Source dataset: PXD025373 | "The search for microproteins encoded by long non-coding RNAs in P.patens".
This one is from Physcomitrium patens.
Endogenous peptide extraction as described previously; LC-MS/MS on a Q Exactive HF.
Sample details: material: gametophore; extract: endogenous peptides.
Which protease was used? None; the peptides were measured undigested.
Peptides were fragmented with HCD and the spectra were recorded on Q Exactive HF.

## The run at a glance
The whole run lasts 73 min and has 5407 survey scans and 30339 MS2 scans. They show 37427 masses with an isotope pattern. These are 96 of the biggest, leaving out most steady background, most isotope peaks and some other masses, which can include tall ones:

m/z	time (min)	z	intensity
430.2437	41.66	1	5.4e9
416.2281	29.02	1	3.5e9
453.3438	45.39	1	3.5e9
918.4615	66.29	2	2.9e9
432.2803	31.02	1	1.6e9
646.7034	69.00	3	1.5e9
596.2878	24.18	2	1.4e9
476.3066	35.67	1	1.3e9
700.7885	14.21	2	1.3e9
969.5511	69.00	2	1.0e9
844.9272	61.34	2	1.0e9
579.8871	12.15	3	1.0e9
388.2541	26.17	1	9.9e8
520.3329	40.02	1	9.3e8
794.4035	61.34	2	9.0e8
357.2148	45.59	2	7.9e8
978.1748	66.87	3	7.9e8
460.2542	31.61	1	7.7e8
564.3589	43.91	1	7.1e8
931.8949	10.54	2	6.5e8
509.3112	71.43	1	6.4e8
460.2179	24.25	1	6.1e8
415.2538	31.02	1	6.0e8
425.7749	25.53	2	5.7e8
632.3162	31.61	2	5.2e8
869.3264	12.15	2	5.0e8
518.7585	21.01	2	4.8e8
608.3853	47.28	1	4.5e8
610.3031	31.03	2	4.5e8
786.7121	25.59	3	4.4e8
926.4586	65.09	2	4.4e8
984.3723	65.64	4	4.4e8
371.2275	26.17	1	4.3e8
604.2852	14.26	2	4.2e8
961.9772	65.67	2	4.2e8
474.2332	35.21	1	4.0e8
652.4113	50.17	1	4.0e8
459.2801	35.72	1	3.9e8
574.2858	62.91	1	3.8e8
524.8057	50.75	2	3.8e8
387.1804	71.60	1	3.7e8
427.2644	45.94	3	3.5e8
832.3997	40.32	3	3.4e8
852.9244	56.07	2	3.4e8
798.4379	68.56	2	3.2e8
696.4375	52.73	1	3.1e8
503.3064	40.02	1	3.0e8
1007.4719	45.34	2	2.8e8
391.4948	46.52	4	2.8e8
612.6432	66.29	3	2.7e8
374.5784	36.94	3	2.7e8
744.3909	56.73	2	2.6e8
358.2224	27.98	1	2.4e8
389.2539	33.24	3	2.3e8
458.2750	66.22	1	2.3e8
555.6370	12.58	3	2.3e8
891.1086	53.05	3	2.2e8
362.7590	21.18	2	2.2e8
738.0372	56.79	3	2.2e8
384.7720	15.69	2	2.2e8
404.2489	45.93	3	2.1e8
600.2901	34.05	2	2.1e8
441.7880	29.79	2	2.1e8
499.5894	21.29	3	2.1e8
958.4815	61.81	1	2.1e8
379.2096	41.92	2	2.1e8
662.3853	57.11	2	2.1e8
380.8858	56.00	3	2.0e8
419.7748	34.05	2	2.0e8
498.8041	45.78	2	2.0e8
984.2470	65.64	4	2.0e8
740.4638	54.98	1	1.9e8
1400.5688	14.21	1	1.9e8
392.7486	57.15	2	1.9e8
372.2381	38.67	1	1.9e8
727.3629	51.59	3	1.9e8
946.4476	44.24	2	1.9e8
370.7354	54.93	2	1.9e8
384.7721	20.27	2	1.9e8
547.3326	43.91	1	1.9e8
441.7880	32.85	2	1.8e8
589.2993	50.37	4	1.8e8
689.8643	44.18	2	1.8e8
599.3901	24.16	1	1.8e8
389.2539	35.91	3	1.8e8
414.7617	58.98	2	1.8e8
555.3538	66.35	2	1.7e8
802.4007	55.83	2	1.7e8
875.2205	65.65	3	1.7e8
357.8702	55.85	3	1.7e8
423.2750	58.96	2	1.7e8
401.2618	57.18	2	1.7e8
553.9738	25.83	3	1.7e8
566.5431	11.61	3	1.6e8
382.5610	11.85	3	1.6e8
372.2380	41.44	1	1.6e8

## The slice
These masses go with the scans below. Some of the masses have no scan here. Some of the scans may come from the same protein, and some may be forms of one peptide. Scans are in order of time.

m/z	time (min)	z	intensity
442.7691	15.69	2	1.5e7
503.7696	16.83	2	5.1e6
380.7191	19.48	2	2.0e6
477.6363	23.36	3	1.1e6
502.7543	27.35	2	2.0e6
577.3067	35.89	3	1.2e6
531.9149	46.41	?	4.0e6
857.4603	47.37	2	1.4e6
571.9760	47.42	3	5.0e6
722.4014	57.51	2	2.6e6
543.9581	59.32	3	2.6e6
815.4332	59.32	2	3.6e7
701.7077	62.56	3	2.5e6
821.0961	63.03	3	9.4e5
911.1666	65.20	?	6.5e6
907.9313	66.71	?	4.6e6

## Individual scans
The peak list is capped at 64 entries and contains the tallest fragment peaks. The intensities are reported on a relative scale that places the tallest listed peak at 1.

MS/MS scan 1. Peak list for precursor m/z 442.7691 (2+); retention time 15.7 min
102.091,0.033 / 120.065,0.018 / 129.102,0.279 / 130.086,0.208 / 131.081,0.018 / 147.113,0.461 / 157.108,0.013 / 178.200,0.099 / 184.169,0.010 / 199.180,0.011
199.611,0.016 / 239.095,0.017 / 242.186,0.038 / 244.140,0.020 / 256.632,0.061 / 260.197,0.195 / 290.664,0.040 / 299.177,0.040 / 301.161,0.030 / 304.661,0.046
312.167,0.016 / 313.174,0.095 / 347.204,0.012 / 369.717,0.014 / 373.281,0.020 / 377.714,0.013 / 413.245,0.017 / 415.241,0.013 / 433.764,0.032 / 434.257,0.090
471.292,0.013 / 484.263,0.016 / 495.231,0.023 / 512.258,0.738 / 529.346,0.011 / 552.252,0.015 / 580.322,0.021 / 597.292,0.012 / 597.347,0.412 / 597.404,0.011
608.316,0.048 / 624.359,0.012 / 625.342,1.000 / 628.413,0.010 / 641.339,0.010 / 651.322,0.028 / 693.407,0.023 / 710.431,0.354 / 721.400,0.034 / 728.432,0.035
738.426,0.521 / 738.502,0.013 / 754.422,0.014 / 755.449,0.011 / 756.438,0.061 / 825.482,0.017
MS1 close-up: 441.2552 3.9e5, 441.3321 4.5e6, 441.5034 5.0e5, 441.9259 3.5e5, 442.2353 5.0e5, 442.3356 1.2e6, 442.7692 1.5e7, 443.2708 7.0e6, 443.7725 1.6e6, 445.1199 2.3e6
Call: RSGPNLLK (0.95)
Ions assigned: 129.102 -> y1-H2O, 130.086 -> y1-NH3, 147.113 -> y1, 199.611 -> b4++, 242.186 -> y2-H2O, 244.140 -> b2, 256.632 -> b5++, 260.197 -> y2, 301.161 -> b3, 304.661 -> b6-NH3++, 313.174 -> b6++, 369.717 -> b7++, 373.281 -> y3, 433.764 -> precursor-H2O++, 434.257 -> precursor-NH3++, 484.263 -> a5, 495.231 -> b5-NH3, 512.258 -> b5, 597.347 -> a6, 608.316 -> b6-NH3, 625.342 -> b6, 710.431 -> a7, 721.400 -> b7-NH3, 728.432 -> y7, 738.426 -> b7

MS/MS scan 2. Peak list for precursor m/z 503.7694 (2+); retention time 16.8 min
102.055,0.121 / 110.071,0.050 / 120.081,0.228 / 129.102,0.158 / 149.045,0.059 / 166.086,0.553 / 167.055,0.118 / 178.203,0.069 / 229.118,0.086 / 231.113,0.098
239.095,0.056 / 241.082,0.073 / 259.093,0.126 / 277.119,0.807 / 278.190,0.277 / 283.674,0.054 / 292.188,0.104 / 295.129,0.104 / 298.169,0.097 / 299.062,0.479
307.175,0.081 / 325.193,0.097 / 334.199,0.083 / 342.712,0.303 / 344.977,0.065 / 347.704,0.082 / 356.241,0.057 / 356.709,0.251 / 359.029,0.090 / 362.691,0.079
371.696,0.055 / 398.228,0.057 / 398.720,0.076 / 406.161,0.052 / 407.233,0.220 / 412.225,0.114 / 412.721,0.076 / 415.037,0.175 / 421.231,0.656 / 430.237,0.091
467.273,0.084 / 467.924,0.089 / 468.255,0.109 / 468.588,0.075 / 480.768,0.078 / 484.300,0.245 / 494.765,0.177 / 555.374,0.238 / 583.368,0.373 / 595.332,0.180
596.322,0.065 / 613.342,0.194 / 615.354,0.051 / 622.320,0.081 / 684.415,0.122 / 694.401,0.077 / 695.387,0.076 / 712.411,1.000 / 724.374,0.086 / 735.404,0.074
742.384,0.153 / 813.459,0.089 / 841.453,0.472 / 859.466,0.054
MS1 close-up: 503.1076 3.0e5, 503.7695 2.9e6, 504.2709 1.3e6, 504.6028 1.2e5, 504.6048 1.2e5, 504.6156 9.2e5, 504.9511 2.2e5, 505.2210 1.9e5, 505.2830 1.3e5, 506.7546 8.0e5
Call: RKAQVEEF (0.80)
Ions assigned: 102.055 -> imm E, 120.081 -> imm F, 166.086 -> y1, 229.118 -> VE internal, 241.082 -> EE-H2O internal, 259.093 -> EE internal, 277.119 -> y2-H2O, 283.674 -> b5-NH3++, 292.188 -> b5++, 295.129 -> y2, 347.704 -> b6-H2O++, 356.241 -> b3, 356.709 -> b6++, 406.161 -> y3-H2O, 412.225 -> b7-H2O++, 412.721 -> b7-NH3++, 421.231 -> b7++, 467.273 -> b4-NH3, 484.300 -> b4, 494.765 -> precursor-H2O++, 555.374 -> a5, 583.368 -> b5, 684.415 -> a6, 694.401 -> b6-H2O, 695.387 -> b6-NH3, 712.411 -> b6, 813.459 -> a7, 841.453 -> b7

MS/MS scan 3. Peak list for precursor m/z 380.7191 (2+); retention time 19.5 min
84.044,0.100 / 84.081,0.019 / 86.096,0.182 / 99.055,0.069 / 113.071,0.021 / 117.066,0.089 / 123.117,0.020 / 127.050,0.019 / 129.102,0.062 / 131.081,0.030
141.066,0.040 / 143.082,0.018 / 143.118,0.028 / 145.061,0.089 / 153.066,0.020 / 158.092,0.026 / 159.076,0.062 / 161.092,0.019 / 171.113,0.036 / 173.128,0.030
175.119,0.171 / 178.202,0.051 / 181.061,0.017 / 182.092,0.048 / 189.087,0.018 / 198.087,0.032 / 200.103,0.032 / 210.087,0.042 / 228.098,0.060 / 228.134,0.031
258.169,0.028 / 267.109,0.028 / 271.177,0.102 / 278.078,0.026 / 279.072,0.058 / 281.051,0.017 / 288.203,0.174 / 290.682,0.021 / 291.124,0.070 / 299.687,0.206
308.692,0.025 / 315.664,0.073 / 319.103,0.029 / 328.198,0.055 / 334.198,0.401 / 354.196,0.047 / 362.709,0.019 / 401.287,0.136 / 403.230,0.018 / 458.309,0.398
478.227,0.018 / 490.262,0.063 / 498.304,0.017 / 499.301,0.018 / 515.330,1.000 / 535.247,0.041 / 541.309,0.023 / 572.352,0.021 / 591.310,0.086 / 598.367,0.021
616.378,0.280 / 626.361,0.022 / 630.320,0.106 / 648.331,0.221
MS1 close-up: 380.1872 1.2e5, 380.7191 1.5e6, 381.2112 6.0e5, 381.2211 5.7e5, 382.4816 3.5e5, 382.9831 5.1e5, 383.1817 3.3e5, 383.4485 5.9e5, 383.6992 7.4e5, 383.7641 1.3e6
Call: GSTGGLLR (0.95)
Ions assigned: 86.096 -> imm L/I, 117.066 -> a2, 127.050 -> b2-H2O, 131.081 -> TG-CO internal, 141.066 -> TG-H2O internal, 143.118 -> GL-CO internal, 145.061 -> b2, 158.092 -> y1-NH3, 159.076 -> TG internal, 161.092 -> ST-CO internal, 171.113 -> GL internal, 175.119 -> y1, 189.087 -> ST internal, 228.098 -> b3-H2O, 228.134 -> GGL internal, 258.169 -> y5++, 271.177 -> y2-NH3, 288.203 -> y2, 299.687 -> y6-H2O++, 308.692 -> y6++, 401.287 -> y3, 458.309 -> y4, 498.304 -> y5-NH3, 515.330 -> y5, 598.367 -> y6-H2O, 616.378 -> y6

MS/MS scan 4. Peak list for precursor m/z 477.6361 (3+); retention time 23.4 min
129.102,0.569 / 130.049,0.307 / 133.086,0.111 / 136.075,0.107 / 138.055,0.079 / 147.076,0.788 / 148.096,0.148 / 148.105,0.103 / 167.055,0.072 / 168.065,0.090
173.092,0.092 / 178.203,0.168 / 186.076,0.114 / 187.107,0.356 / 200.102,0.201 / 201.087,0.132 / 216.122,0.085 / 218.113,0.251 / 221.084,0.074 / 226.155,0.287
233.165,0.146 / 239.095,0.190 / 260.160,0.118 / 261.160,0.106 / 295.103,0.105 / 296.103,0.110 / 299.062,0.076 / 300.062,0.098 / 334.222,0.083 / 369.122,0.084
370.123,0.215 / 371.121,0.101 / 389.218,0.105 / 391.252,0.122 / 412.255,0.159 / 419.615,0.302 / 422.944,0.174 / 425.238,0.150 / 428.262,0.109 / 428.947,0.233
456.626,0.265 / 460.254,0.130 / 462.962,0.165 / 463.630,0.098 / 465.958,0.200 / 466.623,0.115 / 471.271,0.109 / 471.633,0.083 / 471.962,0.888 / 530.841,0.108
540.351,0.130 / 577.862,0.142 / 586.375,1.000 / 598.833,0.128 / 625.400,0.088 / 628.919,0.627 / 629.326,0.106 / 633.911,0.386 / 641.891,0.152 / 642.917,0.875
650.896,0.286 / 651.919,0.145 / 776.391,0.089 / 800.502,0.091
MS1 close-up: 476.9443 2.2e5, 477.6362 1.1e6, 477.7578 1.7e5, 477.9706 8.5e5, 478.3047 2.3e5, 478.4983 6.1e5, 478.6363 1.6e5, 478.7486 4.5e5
Call: LGARLRTKFKIQ (0.60)
Ions assigned: 130.049 -> y1-NH3, 147.076 -> y1, 260.160 -> y2, 334.222 -> b6++, 471.633 -> precursor-H2O+++, 471.962 -> precursor-NH3+++, 577.862 -> b10-NH3++, 586.375 -> b10++, 633.911 -> b11-H2O++, 642.917 -> b11++, 650.896 -> y11-NH3++

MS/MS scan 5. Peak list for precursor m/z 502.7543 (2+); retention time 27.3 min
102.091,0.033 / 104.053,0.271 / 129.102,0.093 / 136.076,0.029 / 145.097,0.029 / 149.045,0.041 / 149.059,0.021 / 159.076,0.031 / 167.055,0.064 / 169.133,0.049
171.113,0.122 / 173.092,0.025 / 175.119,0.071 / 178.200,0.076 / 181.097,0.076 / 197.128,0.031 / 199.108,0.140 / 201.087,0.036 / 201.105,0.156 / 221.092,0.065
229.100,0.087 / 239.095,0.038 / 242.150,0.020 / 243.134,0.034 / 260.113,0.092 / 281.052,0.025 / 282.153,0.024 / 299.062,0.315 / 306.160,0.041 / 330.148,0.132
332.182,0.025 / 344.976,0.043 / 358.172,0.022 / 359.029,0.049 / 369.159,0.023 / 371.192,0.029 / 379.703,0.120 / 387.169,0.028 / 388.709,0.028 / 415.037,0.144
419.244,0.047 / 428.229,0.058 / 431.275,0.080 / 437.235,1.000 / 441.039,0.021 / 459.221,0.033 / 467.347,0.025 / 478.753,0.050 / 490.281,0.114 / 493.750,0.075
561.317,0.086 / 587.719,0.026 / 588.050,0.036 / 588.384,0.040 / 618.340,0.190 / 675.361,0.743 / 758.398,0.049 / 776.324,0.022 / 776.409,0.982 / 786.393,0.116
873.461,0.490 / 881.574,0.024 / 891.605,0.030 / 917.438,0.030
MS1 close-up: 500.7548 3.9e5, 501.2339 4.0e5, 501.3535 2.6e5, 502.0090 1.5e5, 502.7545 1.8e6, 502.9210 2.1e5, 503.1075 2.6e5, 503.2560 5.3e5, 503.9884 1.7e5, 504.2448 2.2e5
Call: MPTGGAAIMR (0.99)
Ions assigned: 104.053 -> imm M, 159.076 -> TG internal, 171.113 -> PT-CO internal, 175.119 -> y1, 181.097 -> PT-H2O internal, 199.108 -> PT internal, 201.105 -> a2, 229.100 -> b2, 306.160 -> y2, 330.148 -> b3, 369.159 -> b4-H2O, 379.703 -> y8-H2O++, 387.169 -> b4, 388.709 -> y8++, 419.244 -> y3, 428.229 -> y9-H2O++, 437.235 -> y9++, 490.281 -> y4, 493.750 -> precursor-H2O++, 561.317 -> y5, 618.340 -> y6, 675.361 -> y7, 758.398 -> y8-H2O, 776.409 -> y8, 873.461 -> y9

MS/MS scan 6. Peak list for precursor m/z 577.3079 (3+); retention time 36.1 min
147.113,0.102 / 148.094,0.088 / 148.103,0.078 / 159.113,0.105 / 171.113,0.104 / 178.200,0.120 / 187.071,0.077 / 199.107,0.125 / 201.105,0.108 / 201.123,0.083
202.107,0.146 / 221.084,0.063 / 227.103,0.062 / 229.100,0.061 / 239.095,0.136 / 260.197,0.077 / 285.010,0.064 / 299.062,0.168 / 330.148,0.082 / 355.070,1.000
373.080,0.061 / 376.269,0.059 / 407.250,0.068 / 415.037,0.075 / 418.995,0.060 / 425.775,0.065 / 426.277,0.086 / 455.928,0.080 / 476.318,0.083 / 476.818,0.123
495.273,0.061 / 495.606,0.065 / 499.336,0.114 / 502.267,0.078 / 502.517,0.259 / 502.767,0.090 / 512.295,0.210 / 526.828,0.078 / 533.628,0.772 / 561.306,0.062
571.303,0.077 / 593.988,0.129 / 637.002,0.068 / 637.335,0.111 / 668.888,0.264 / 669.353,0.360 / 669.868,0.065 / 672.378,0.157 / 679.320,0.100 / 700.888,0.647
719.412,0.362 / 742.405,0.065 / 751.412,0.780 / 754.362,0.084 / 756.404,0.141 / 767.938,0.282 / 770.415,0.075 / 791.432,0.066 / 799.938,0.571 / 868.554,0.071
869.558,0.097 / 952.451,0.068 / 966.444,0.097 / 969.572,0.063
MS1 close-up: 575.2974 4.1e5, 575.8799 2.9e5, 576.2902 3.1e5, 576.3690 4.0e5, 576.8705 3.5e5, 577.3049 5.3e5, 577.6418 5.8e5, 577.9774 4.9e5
Compared with scan 5, this peptide measures about 725.41 Da heavier. The peaks in common include scan 5's b2 and b3. Moved by the same mass, divided by the ion's charge: that scan's y8++ to 751.412 (y15++ here), y9++ to 799.938 (y16++ here).
Call: MPTGGAAIM(ox)RSGPNLLK (0.90)
Ions assigned: 147.113 -> y1, 201.105 -> a2, 229.100 -> b2, 260.197 -> y2, 330.148 -> b3, 533.628 -> y16+++, 571.303 -> precursor-H2O+++, 668.888 -> y14-CH4SO++, 672.378 -> y13++, 679.320 -> b14++, 700.888 -> y14++, 719.412 -> y15-CH4SO++, 742.405 -> y15-H2O++, 751.412 -> y15++, 767.938 -> y16-CH4SO++, 791.432 -> y16-NH3++, 799.938 -> y16++

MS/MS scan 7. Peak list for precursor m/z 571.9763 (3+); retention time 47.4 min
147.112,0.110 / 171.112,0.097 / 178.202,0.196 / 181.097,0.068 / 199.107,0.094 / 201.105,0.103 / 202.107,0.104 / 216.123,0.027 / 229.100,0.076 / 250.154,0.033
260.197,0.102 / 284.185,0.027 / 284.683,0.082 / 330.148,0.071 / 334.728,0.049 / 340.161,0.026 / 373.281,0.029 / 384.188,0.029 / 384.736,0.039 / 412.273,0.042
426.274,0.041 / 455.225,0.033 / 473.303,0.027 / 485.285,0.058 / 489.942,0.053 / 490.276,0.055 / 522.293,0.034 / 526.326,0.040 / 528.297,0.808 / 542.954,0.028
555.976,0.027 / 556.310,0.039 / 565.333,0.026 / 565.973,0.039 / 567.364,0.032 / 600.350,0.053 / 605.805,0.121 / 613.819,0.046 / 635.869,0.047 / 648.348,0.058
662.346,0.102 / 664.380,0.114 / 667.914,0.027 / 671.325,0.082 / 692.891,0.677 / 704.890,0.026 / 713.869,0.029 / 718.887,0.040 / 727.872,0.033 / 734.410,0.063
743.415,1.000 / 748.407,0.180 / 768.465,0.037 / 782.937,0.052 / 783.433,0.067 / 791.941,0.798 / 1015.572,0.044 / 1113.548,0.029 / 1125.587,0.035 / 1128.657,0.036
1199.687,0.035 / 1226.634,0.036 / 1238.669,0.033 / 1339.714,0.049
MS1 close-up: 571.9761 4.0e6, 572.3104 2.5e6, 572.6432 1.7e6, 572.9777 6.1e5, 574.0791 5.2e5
Relative to scan 6, this peptide measures about 15.99 Da lighter. The peaks in common include scan 6's b2, b3, y1 and y2. Shifted by that mass, divided by the ion's charge: scan 6's b14++ to 671.325, y13++ to 664.380, y14++ to 692.891, y15++ to 743.415, y16++ to 791.941.
Call: MPTGGAAIMRSGPNLLK (0.99)
Ions assigned: 147.112 -> y1, 171.112 -> PT-CO internal, 181.097 -> PT-H2O internal, 199.107 -> PT internal, 201.105 -> a2, 229.100 -> b2, 260.197 -> y2, 330.148 -> b3, 373.281 -> y3, 384.188 -> PTGGA internal, 455.225 -> PTGGAA internal, 528.297 -> y16+++, 565.973 -> precursor-H2O+++, 600.350 -> y11++, 635.869 -> y12++, 664.380 -> y13++, 671.325 -> b14++, 692.891 -> y14++, 727.872 -> b15++, 734.410 -> y15-H2O++, 743.415 -> y15++, 782.937 -> y16-H2O++, 783.433 -> y16-NH3++, 791.941 -> y16++, 1015.572 -> y9, 1128.657 -> y10, 1199.687 -> y11

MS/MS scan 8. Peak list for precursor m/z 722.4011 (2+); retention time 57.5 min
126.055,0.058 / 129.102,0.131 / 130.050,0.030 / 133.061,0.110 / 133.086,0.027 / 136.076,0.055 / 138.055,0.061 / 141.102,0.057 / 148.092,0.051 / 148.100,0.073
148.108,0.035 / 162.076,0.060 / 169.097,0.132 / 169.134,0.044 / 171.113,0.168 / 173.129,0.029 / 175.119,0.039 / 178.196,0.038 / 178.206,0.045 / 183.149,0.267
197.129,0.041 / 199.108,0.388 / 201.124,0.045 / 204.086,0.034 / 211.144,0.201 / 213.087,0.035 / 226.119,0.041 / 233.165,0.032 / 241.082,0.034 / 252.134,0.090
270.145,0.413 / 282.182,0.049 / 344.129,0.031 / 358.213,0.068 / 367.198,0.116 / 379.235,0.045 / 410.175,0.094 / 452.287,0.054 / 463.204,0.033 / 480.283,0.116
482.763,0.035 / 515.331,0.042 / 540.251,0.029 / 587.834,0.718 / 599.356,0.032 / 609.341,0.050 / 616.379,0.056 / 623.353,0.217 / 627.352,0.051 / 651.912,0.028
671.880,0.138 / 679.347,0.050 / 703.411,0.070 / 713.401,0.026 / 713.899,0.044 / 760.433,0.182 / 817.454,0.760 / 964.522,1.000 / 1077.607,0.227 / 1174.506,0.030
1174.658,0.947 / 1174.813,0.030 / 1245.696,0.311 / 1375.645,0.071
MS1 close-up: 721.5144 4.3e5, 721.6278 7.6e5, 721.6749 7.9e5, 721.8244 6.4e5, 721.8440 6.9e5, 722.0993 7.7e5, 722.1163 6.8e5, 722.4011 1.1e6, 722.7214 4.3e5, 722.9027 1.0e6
Against scan 3, this peptide measures about 683.36 Da heavier. Recurring here: that scan's y1, y5 and y6.
Call: TPAPIFGGSTGGLLR (0.99)
Ions assigned: 141.102 -> PA-CO internal, 169.097 -> PA internal, 171.113 -> a2, 175.119 -> y1, 183.149 -> PI-CO internal, 199.108 -> b2, 211.144 -> PI internal, 252.134 -> b3-H2O, 270.145 -> b3, 282.182 -> API internal, 358.213 -> PIF internal, 367.198 -> b4, 379.235 -> PAPI internal, 452.287 -> a5, 480.283 -> b5, 482.763 -> y10++, 515.331 -> y5, 587.834 -> y12++, 599.356 -> y6-NH3, 609.341 -> b6-H2O, 616.379 -> y6, 623.353 -> y13++, 627.352 -> b6, 671.880 -> y14++, 703.411 -> y7, 713.401 -> precursor-H2O++, 713.899 -> precursor-H2O++ M+1, 760.433 -> y8, 817.454 -> y9, 964.522 -> y10, 1077.607 -> y11, 1174.658 -> y12, 1245.696 -> y13

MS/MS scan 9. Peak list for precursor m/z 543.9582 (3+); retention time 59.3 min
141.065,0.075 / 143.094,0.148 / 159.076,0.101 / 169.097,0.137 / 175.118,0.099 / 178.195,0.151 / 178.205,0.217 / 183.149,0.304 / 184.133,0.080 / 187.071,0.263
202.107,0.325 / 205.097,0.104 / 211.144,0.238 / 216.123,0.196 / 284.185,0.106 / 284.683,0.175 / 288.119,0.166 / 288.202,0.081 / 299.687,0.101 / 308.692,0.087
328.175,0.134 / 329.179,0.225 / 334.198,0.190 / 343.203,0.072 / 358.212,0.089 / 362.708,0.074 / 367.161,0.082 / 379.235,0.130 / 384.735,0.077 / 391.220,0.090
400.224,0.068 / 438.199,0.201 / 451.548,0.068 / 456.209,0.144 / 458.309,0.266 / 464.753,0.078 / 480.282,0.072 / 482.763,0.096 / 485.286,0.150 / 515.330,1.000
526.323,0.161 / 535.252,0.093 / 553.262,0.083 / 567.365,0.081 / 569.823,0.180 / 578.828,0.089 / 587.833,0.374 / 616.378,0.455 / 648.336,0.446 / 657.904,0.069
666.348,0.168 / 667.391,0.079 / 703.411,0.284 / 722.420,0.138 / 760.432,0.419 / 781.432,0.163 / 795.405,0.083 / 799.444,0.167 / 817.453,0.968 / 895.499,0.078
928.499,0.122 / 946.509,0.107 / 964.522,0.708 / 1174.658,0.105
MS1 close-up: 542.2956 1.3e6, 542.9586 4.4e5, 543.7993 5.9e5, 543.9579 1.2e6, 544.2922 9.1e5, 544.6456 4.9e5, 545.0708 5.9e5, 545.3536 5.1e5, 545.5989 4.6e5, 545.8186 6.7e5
Compared with scan 8, the neutral mass is about 186.07 Da heavier. The peaks in common include that scan's y6, y7, y8, y9, y10, y10++, y12 and y12++. Moved by the same mass: that scan's b3 to 456.209 (b5 here), b4 to 553.262 (b6 here), b5 to 666.348 (b7 here).
Call: ADTPAPIFGGSTGGLLR (0.99)
Ions assigned: 159.076 -> a2, 169.097 -> PA internal, 175.118 -> y1, 183.149 -> PI-CO internal, 187.071 -> b2, 205.097 -> FG internal, 211.144 -> PI internal, 288.119 -> b3, 288.202 -> y2, 299.687 -> y6-H2O++, 308.692 -> y6++, 343.203 -> y7-H2O++, 358.212 -> PIF internal, 367.161 -> b4-H2O, 379.235 -> PAPI internal, 400.224 -> y9-H2O++, 438.199 -> b5-H2O, 456.209 -> b5, 458.309 -> y4, 482.763 -> y10++, 515.330 -> y5, 535.252 -> b6-H2O, 553.262 -> b6, 578.828 -> y12-H2O++, 587.833 -> y12++, 616.378 -> y6, 648.336 -> b7-H2O, 666.348 -> b7, 703.411 -> y7, 760.432 -> y8, 795.405 -> b8-H2O, 799.444 -> y9-H2O, 817.453 -> y9, 946.509 -> y10-H2O, 964.522 -> y10, 1174.658 -> y12

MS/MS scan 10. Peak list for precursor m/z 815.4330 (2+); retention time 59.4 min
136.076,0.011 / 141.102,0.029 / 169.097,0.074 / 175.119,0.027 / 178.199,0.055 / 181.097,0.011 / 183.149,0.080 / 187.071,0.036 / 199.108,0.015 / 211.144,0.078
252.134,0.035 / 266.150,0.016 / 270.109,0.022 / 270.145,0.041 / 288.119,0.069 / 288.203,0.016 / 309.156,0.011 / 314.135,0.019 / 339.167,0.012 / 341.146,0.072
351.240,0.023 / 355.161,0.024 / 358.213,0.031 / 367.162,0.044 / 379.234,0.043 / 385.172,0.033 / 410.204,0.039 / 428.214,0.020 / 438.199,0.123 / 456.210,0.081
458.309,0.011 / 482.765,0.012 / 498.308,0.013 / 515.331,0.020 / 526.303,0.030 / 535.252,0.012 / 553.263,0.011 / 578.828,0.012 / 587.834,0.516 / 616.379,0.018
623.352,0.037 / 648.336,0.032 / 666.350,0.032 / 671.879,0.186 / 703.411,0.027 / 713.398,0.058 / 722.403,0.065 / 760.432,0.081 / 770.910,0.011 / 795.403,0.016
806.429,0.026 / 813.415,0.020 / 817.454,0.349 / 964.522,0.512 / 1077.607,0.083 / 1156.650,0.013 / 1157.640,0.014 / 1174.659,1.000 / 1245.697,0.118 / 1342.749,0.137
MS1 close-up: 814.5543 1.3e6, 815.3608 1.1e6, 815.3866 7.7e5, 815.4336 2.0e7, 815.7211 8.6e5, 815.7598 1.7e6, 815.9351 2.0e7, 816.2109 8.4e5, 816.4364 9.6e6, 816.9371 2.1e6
The same neutral mass as scan 9, at another charge and at about the same time. Shared peaks include scan 9's y6, y7, y8, y9, y10, y10++, y12 and y12++.
Call: ADTPAPIFGGSTGGLLR (0.99)
Ions assigned: 141.102 -> PA-CO internal, 169.097 -> PA internal, 175.119 -> y1, 181.097 -> TP-H2O internal, 183.149 -> PI-CO internal, 187.071 -> b2, 199.108 -> TP internal, 211.144 -> PI internal, 252.134 -> TPA-H2O internal, 266.150 -> PAP internal, 270.109 -> b3-H2O, 270.145 -> TPA internal, 288.119 -> b3, 288.203 -> y2, 314.135 -> DTP internal, 358.213 -> PIF internal, 367.162 -> b4-H2O, 379.234 -> PAPI internal, 385.172 -> b4, 428.214 -> a5, 438.199 -> b5-H2O, 456.210 -> b5, 458.309 -> y4, 482.765 -> y10++, 498.308 -> y5-NH3, 515.331 -> y5, 526.303 -> PAPIF internal, 535.252 -> b6-H2O, 553.263 -> b6, 578.828 -> y12-H2O++, 587.834 -> y12++, 616.379 -> y6, 623.352 -> y13++, 648.336 -> b7-H2O, 666.350 -> b7, 671.879 -> y14++, 703.411 -> y7, 713.398 -> y15-H2O++, 722.403 -> y15++, 760.432 -> y8, 770.910 -> y16-H2O++, 795.403 -> b8-H2O, 806.429 -> precursor-H2O++, 813.415 -> b8, 817.454 -> y9, 964.522 -> y10, 1077.607 -> y11, 1156.650 -> y12-H2O, 1157.640 -> y12-NH3, 1174.659 -> y12, 1245.697 -> y13, 1342.749 -> y14

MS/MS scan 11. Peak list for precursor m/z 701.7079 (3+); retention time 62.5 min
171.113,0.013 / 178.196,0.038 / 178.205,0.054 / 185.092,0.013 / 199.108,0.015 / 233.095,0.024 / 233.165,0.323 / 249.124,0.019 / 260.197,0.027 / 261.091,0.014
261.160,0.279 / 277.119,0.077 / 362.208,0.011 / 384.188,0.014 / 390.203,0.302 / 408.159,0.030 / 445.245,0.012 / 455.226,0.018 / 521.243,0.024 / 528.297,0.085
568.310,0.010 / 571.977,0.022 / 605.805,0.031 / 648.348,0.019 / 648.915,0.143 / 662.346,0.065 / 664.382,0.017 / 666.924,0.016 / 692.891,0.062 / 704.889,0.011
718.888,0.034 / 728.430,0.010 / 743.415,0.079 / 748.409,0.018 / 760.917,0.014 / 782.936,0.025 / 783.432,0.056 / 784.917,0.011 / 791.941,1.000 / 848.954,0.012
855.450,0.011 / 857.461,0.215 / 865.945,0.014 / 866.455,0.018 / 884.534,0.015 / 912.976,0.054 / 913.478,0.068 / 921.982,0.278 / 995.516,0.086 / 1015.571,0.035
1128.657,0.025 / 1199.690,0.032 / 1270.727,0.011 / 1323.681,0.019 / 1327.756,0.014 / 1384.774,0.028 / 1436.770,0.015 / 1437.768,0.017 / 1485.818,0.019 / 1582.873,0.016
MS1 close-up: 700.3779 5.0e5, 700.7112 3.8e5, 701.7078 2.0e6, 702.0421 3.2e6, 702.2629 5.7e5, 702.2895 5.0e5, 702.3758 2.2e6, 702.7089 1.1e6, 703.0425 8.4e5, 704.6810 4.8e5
Against scan 7, this peptide measures about 389.19 Da heavier. Recurring here: that scan's y2, y9, y10, y11, y13++, y14++, y15++ and y16++.
Call: IFEMPTGGAAIMRSGPNLLK (0.99)
Ions assigned: 171.113 -> PT-CO internal, 199.108 -> PT internal, 233.095 -> EM-CO internal, 233.165 -> a2, 249.124 -> FE-CO internal, 260.197 -> y2, 261.091 -> EM internal, 261.160 -> b2, 277.119 -> FE internal, 362.208 -> a3, 384.188 -> PTGGA internal, 390.203 -> b3, 408.159 -> FEM internal, 455.226 -> PTGGAA internal, 521.243 -> b4, 571.977 -> y17+++, 664.382 -> y13++, 692.891 -> y14++, 728.430 -> y7, 743.415 -> y15++, 782.936 -> y16-H2O++, 783.432 -> y16-NH3++, 791.941 -> y16++, 848.954 -> y17-NH3++, 857.461 -> y17++, 884.534 -> y8, 912.976 -> y18-H2O++, 913.478 -> y18-H2O++ M+1, 921.982 -> y18++, 995.516 -> y19++, 1015.571 -> y9, 1128.657 -> y10, 1199.690 -> y11, 1270.727 -> y12, 1327.756 -> y13, 1384.774 -> y14, 1485.818 -> y15, 1582.873 -> y16

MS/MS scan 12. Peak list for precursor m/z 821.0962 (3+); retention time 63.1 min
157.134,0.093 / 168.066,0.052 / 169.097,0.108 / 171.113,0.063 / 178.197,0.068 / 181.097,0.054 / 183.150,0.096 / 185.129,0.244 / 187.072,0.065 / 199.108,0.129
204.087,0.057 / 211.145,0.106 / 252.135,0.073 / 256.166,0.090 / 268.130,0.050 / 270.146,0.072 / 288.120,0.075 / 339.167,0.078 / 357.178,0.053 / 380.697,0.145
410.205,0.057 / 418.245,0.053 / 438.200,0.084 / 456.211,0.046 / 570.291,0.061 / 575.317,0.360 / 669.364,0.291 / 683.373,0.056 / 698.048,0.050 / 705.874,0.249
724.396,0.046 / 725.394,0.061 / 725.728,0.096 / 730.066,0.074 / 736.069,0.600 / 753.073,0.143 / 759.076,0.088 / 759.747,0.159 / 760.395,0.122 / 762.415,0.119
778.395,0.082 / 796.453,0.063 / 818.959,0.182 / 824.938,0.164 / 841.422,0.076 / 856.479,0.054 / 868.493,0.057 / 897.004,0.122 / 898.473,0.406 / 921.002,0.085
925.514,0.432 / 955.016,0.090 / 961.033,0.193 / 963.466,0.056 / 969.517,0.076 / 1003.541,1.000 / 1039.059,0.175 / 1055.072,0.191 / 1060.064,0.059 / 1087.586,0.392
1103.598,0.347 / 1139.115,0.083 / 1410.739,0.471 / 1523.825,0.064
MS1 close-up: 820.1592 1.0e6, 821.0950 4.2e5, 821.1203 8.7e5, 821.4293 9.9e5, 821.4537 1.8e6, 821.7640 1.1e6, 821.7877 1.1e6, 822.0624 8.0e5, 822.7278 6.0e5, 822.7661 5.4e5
Relative to scan 9, the neutral mass is about 831.41 Da heavier. Shared peaks include that scan's b2, b3 and b5. Shifted by that mass, divided by the ion's charge: that scan's y6++ to 724.396 (y13++ here), y10++ to 898.473 (y17++ here), y12++ to 1003.541 (y19++ here).
Call: ADTPAPIFGGSTGGLLRKAQVEEF (0.90)
Ions assigned: 187.072 -> b2, 252.135 -> TPA-H2O internal, 270.146 -> TPA internal, 288.120 -> b3, 339.167 -> QVE-H2O internal, 357.178 -> QVE internal, 438.200 -> b5-H2O, 456.211 -> b5, 724.396 -> y13++, 725.394 -> y21+++, 725.728 -> y21+++ M+1, 759.076 -> y22+++, 824.938 -> y16++, 898.473 -> y17++, 955.016 -> y18++, 1003.541 -> y19++, 1039.059 -> y20++, 1087.586 -> y21++
Probably mixed in: ALAPTSAGGVLLPSSAVKYDRFLQ [z=3] - 185.129 -> b2, 256.166 -> b3, 841.422 -> y6, 969.517 -> y7, 1410.739 -> y12, 1523.825 -> y13

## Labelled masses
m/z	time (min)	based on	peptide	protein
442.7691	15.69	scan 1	RSGPNLLK	Photosystem I reaction center subunit II, chloroplastic (A0A2K1KTI1)
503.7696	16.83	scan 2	RKAQVEEF (uncertain)	Photosystem I reaction center subunit II, chloroplastic (A0A2K1KTI1), if the peptide is right
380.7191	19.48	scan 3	GSTGGLLR	Photosystem I reaction center subunit II, chloroplastic (A0A2K1KTI1)
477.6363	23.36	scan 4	LGARLRTKFKIQ (uncertain)	Photosystem I reaction center subunit II, chloroplastic (A0A2K1KTI1), if the peptide is right
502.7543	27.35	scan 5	MPTGGAAIMR	Photosystem I reaction center subunit II, chloroplastic (A0A2K1KTI1)
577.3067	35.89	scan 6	MPTGGAAIM(ox)RSGPNLLK	Photosystem I reaction center subunit II, chloroplastic (A0A2K1KTI1)
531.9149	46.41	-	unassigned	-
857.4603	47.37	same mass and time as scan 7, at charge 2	MPTGGAAIMRSGPNLLK	Photosystem I reaction center subunit II, chloroplastic (A0A2K1KTI1)
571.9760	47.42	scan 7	MPTGGAAIMRSGPNLLK	Photosystem I reaction center subunit II, chloroplastic (A0A2K1KTI1)
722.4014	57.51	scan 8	TPAPIFGGSTGGLLR	Photosystem I reaction center subunit II, chloroplastic (A0A2K1KTI1)
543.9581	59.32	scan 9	ADTPAPIFGGSTGGLLR	Photosystem I reaction center subunit II, chloroplastic (A0A2K1KTI1)
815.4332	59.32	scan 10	ADTPAPIFGGSTGGLLR	Photosystem I reaction center subunit II, chloroplastic (A0A2K1KTI1)
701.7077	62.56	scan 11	IFEMPTGGAAIMRSGPNLLK	Photosystem I reaction center subunit II, chloroplastic (A0A2K1KTI1)
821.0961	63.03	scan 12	ADTPAPIFGGSTGGLLRKAQVEEF	Photosystem I reaction center subunit II, chloroplastic (A0A2K1KTI1)
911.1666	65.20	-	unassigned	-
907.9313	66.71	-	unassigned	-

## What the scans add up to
- Scans 1, 3, 5, 6, 7, 8, 9, 10, 11 and 12: 8 peptides of Photosystem I reaction center subunit II, chloroplastic (LOC112280092, A0A2K1KTI1). These scans cover residues 83-106 and 118-137 of its 217 residues. Scans 2 and 4 may belong here too.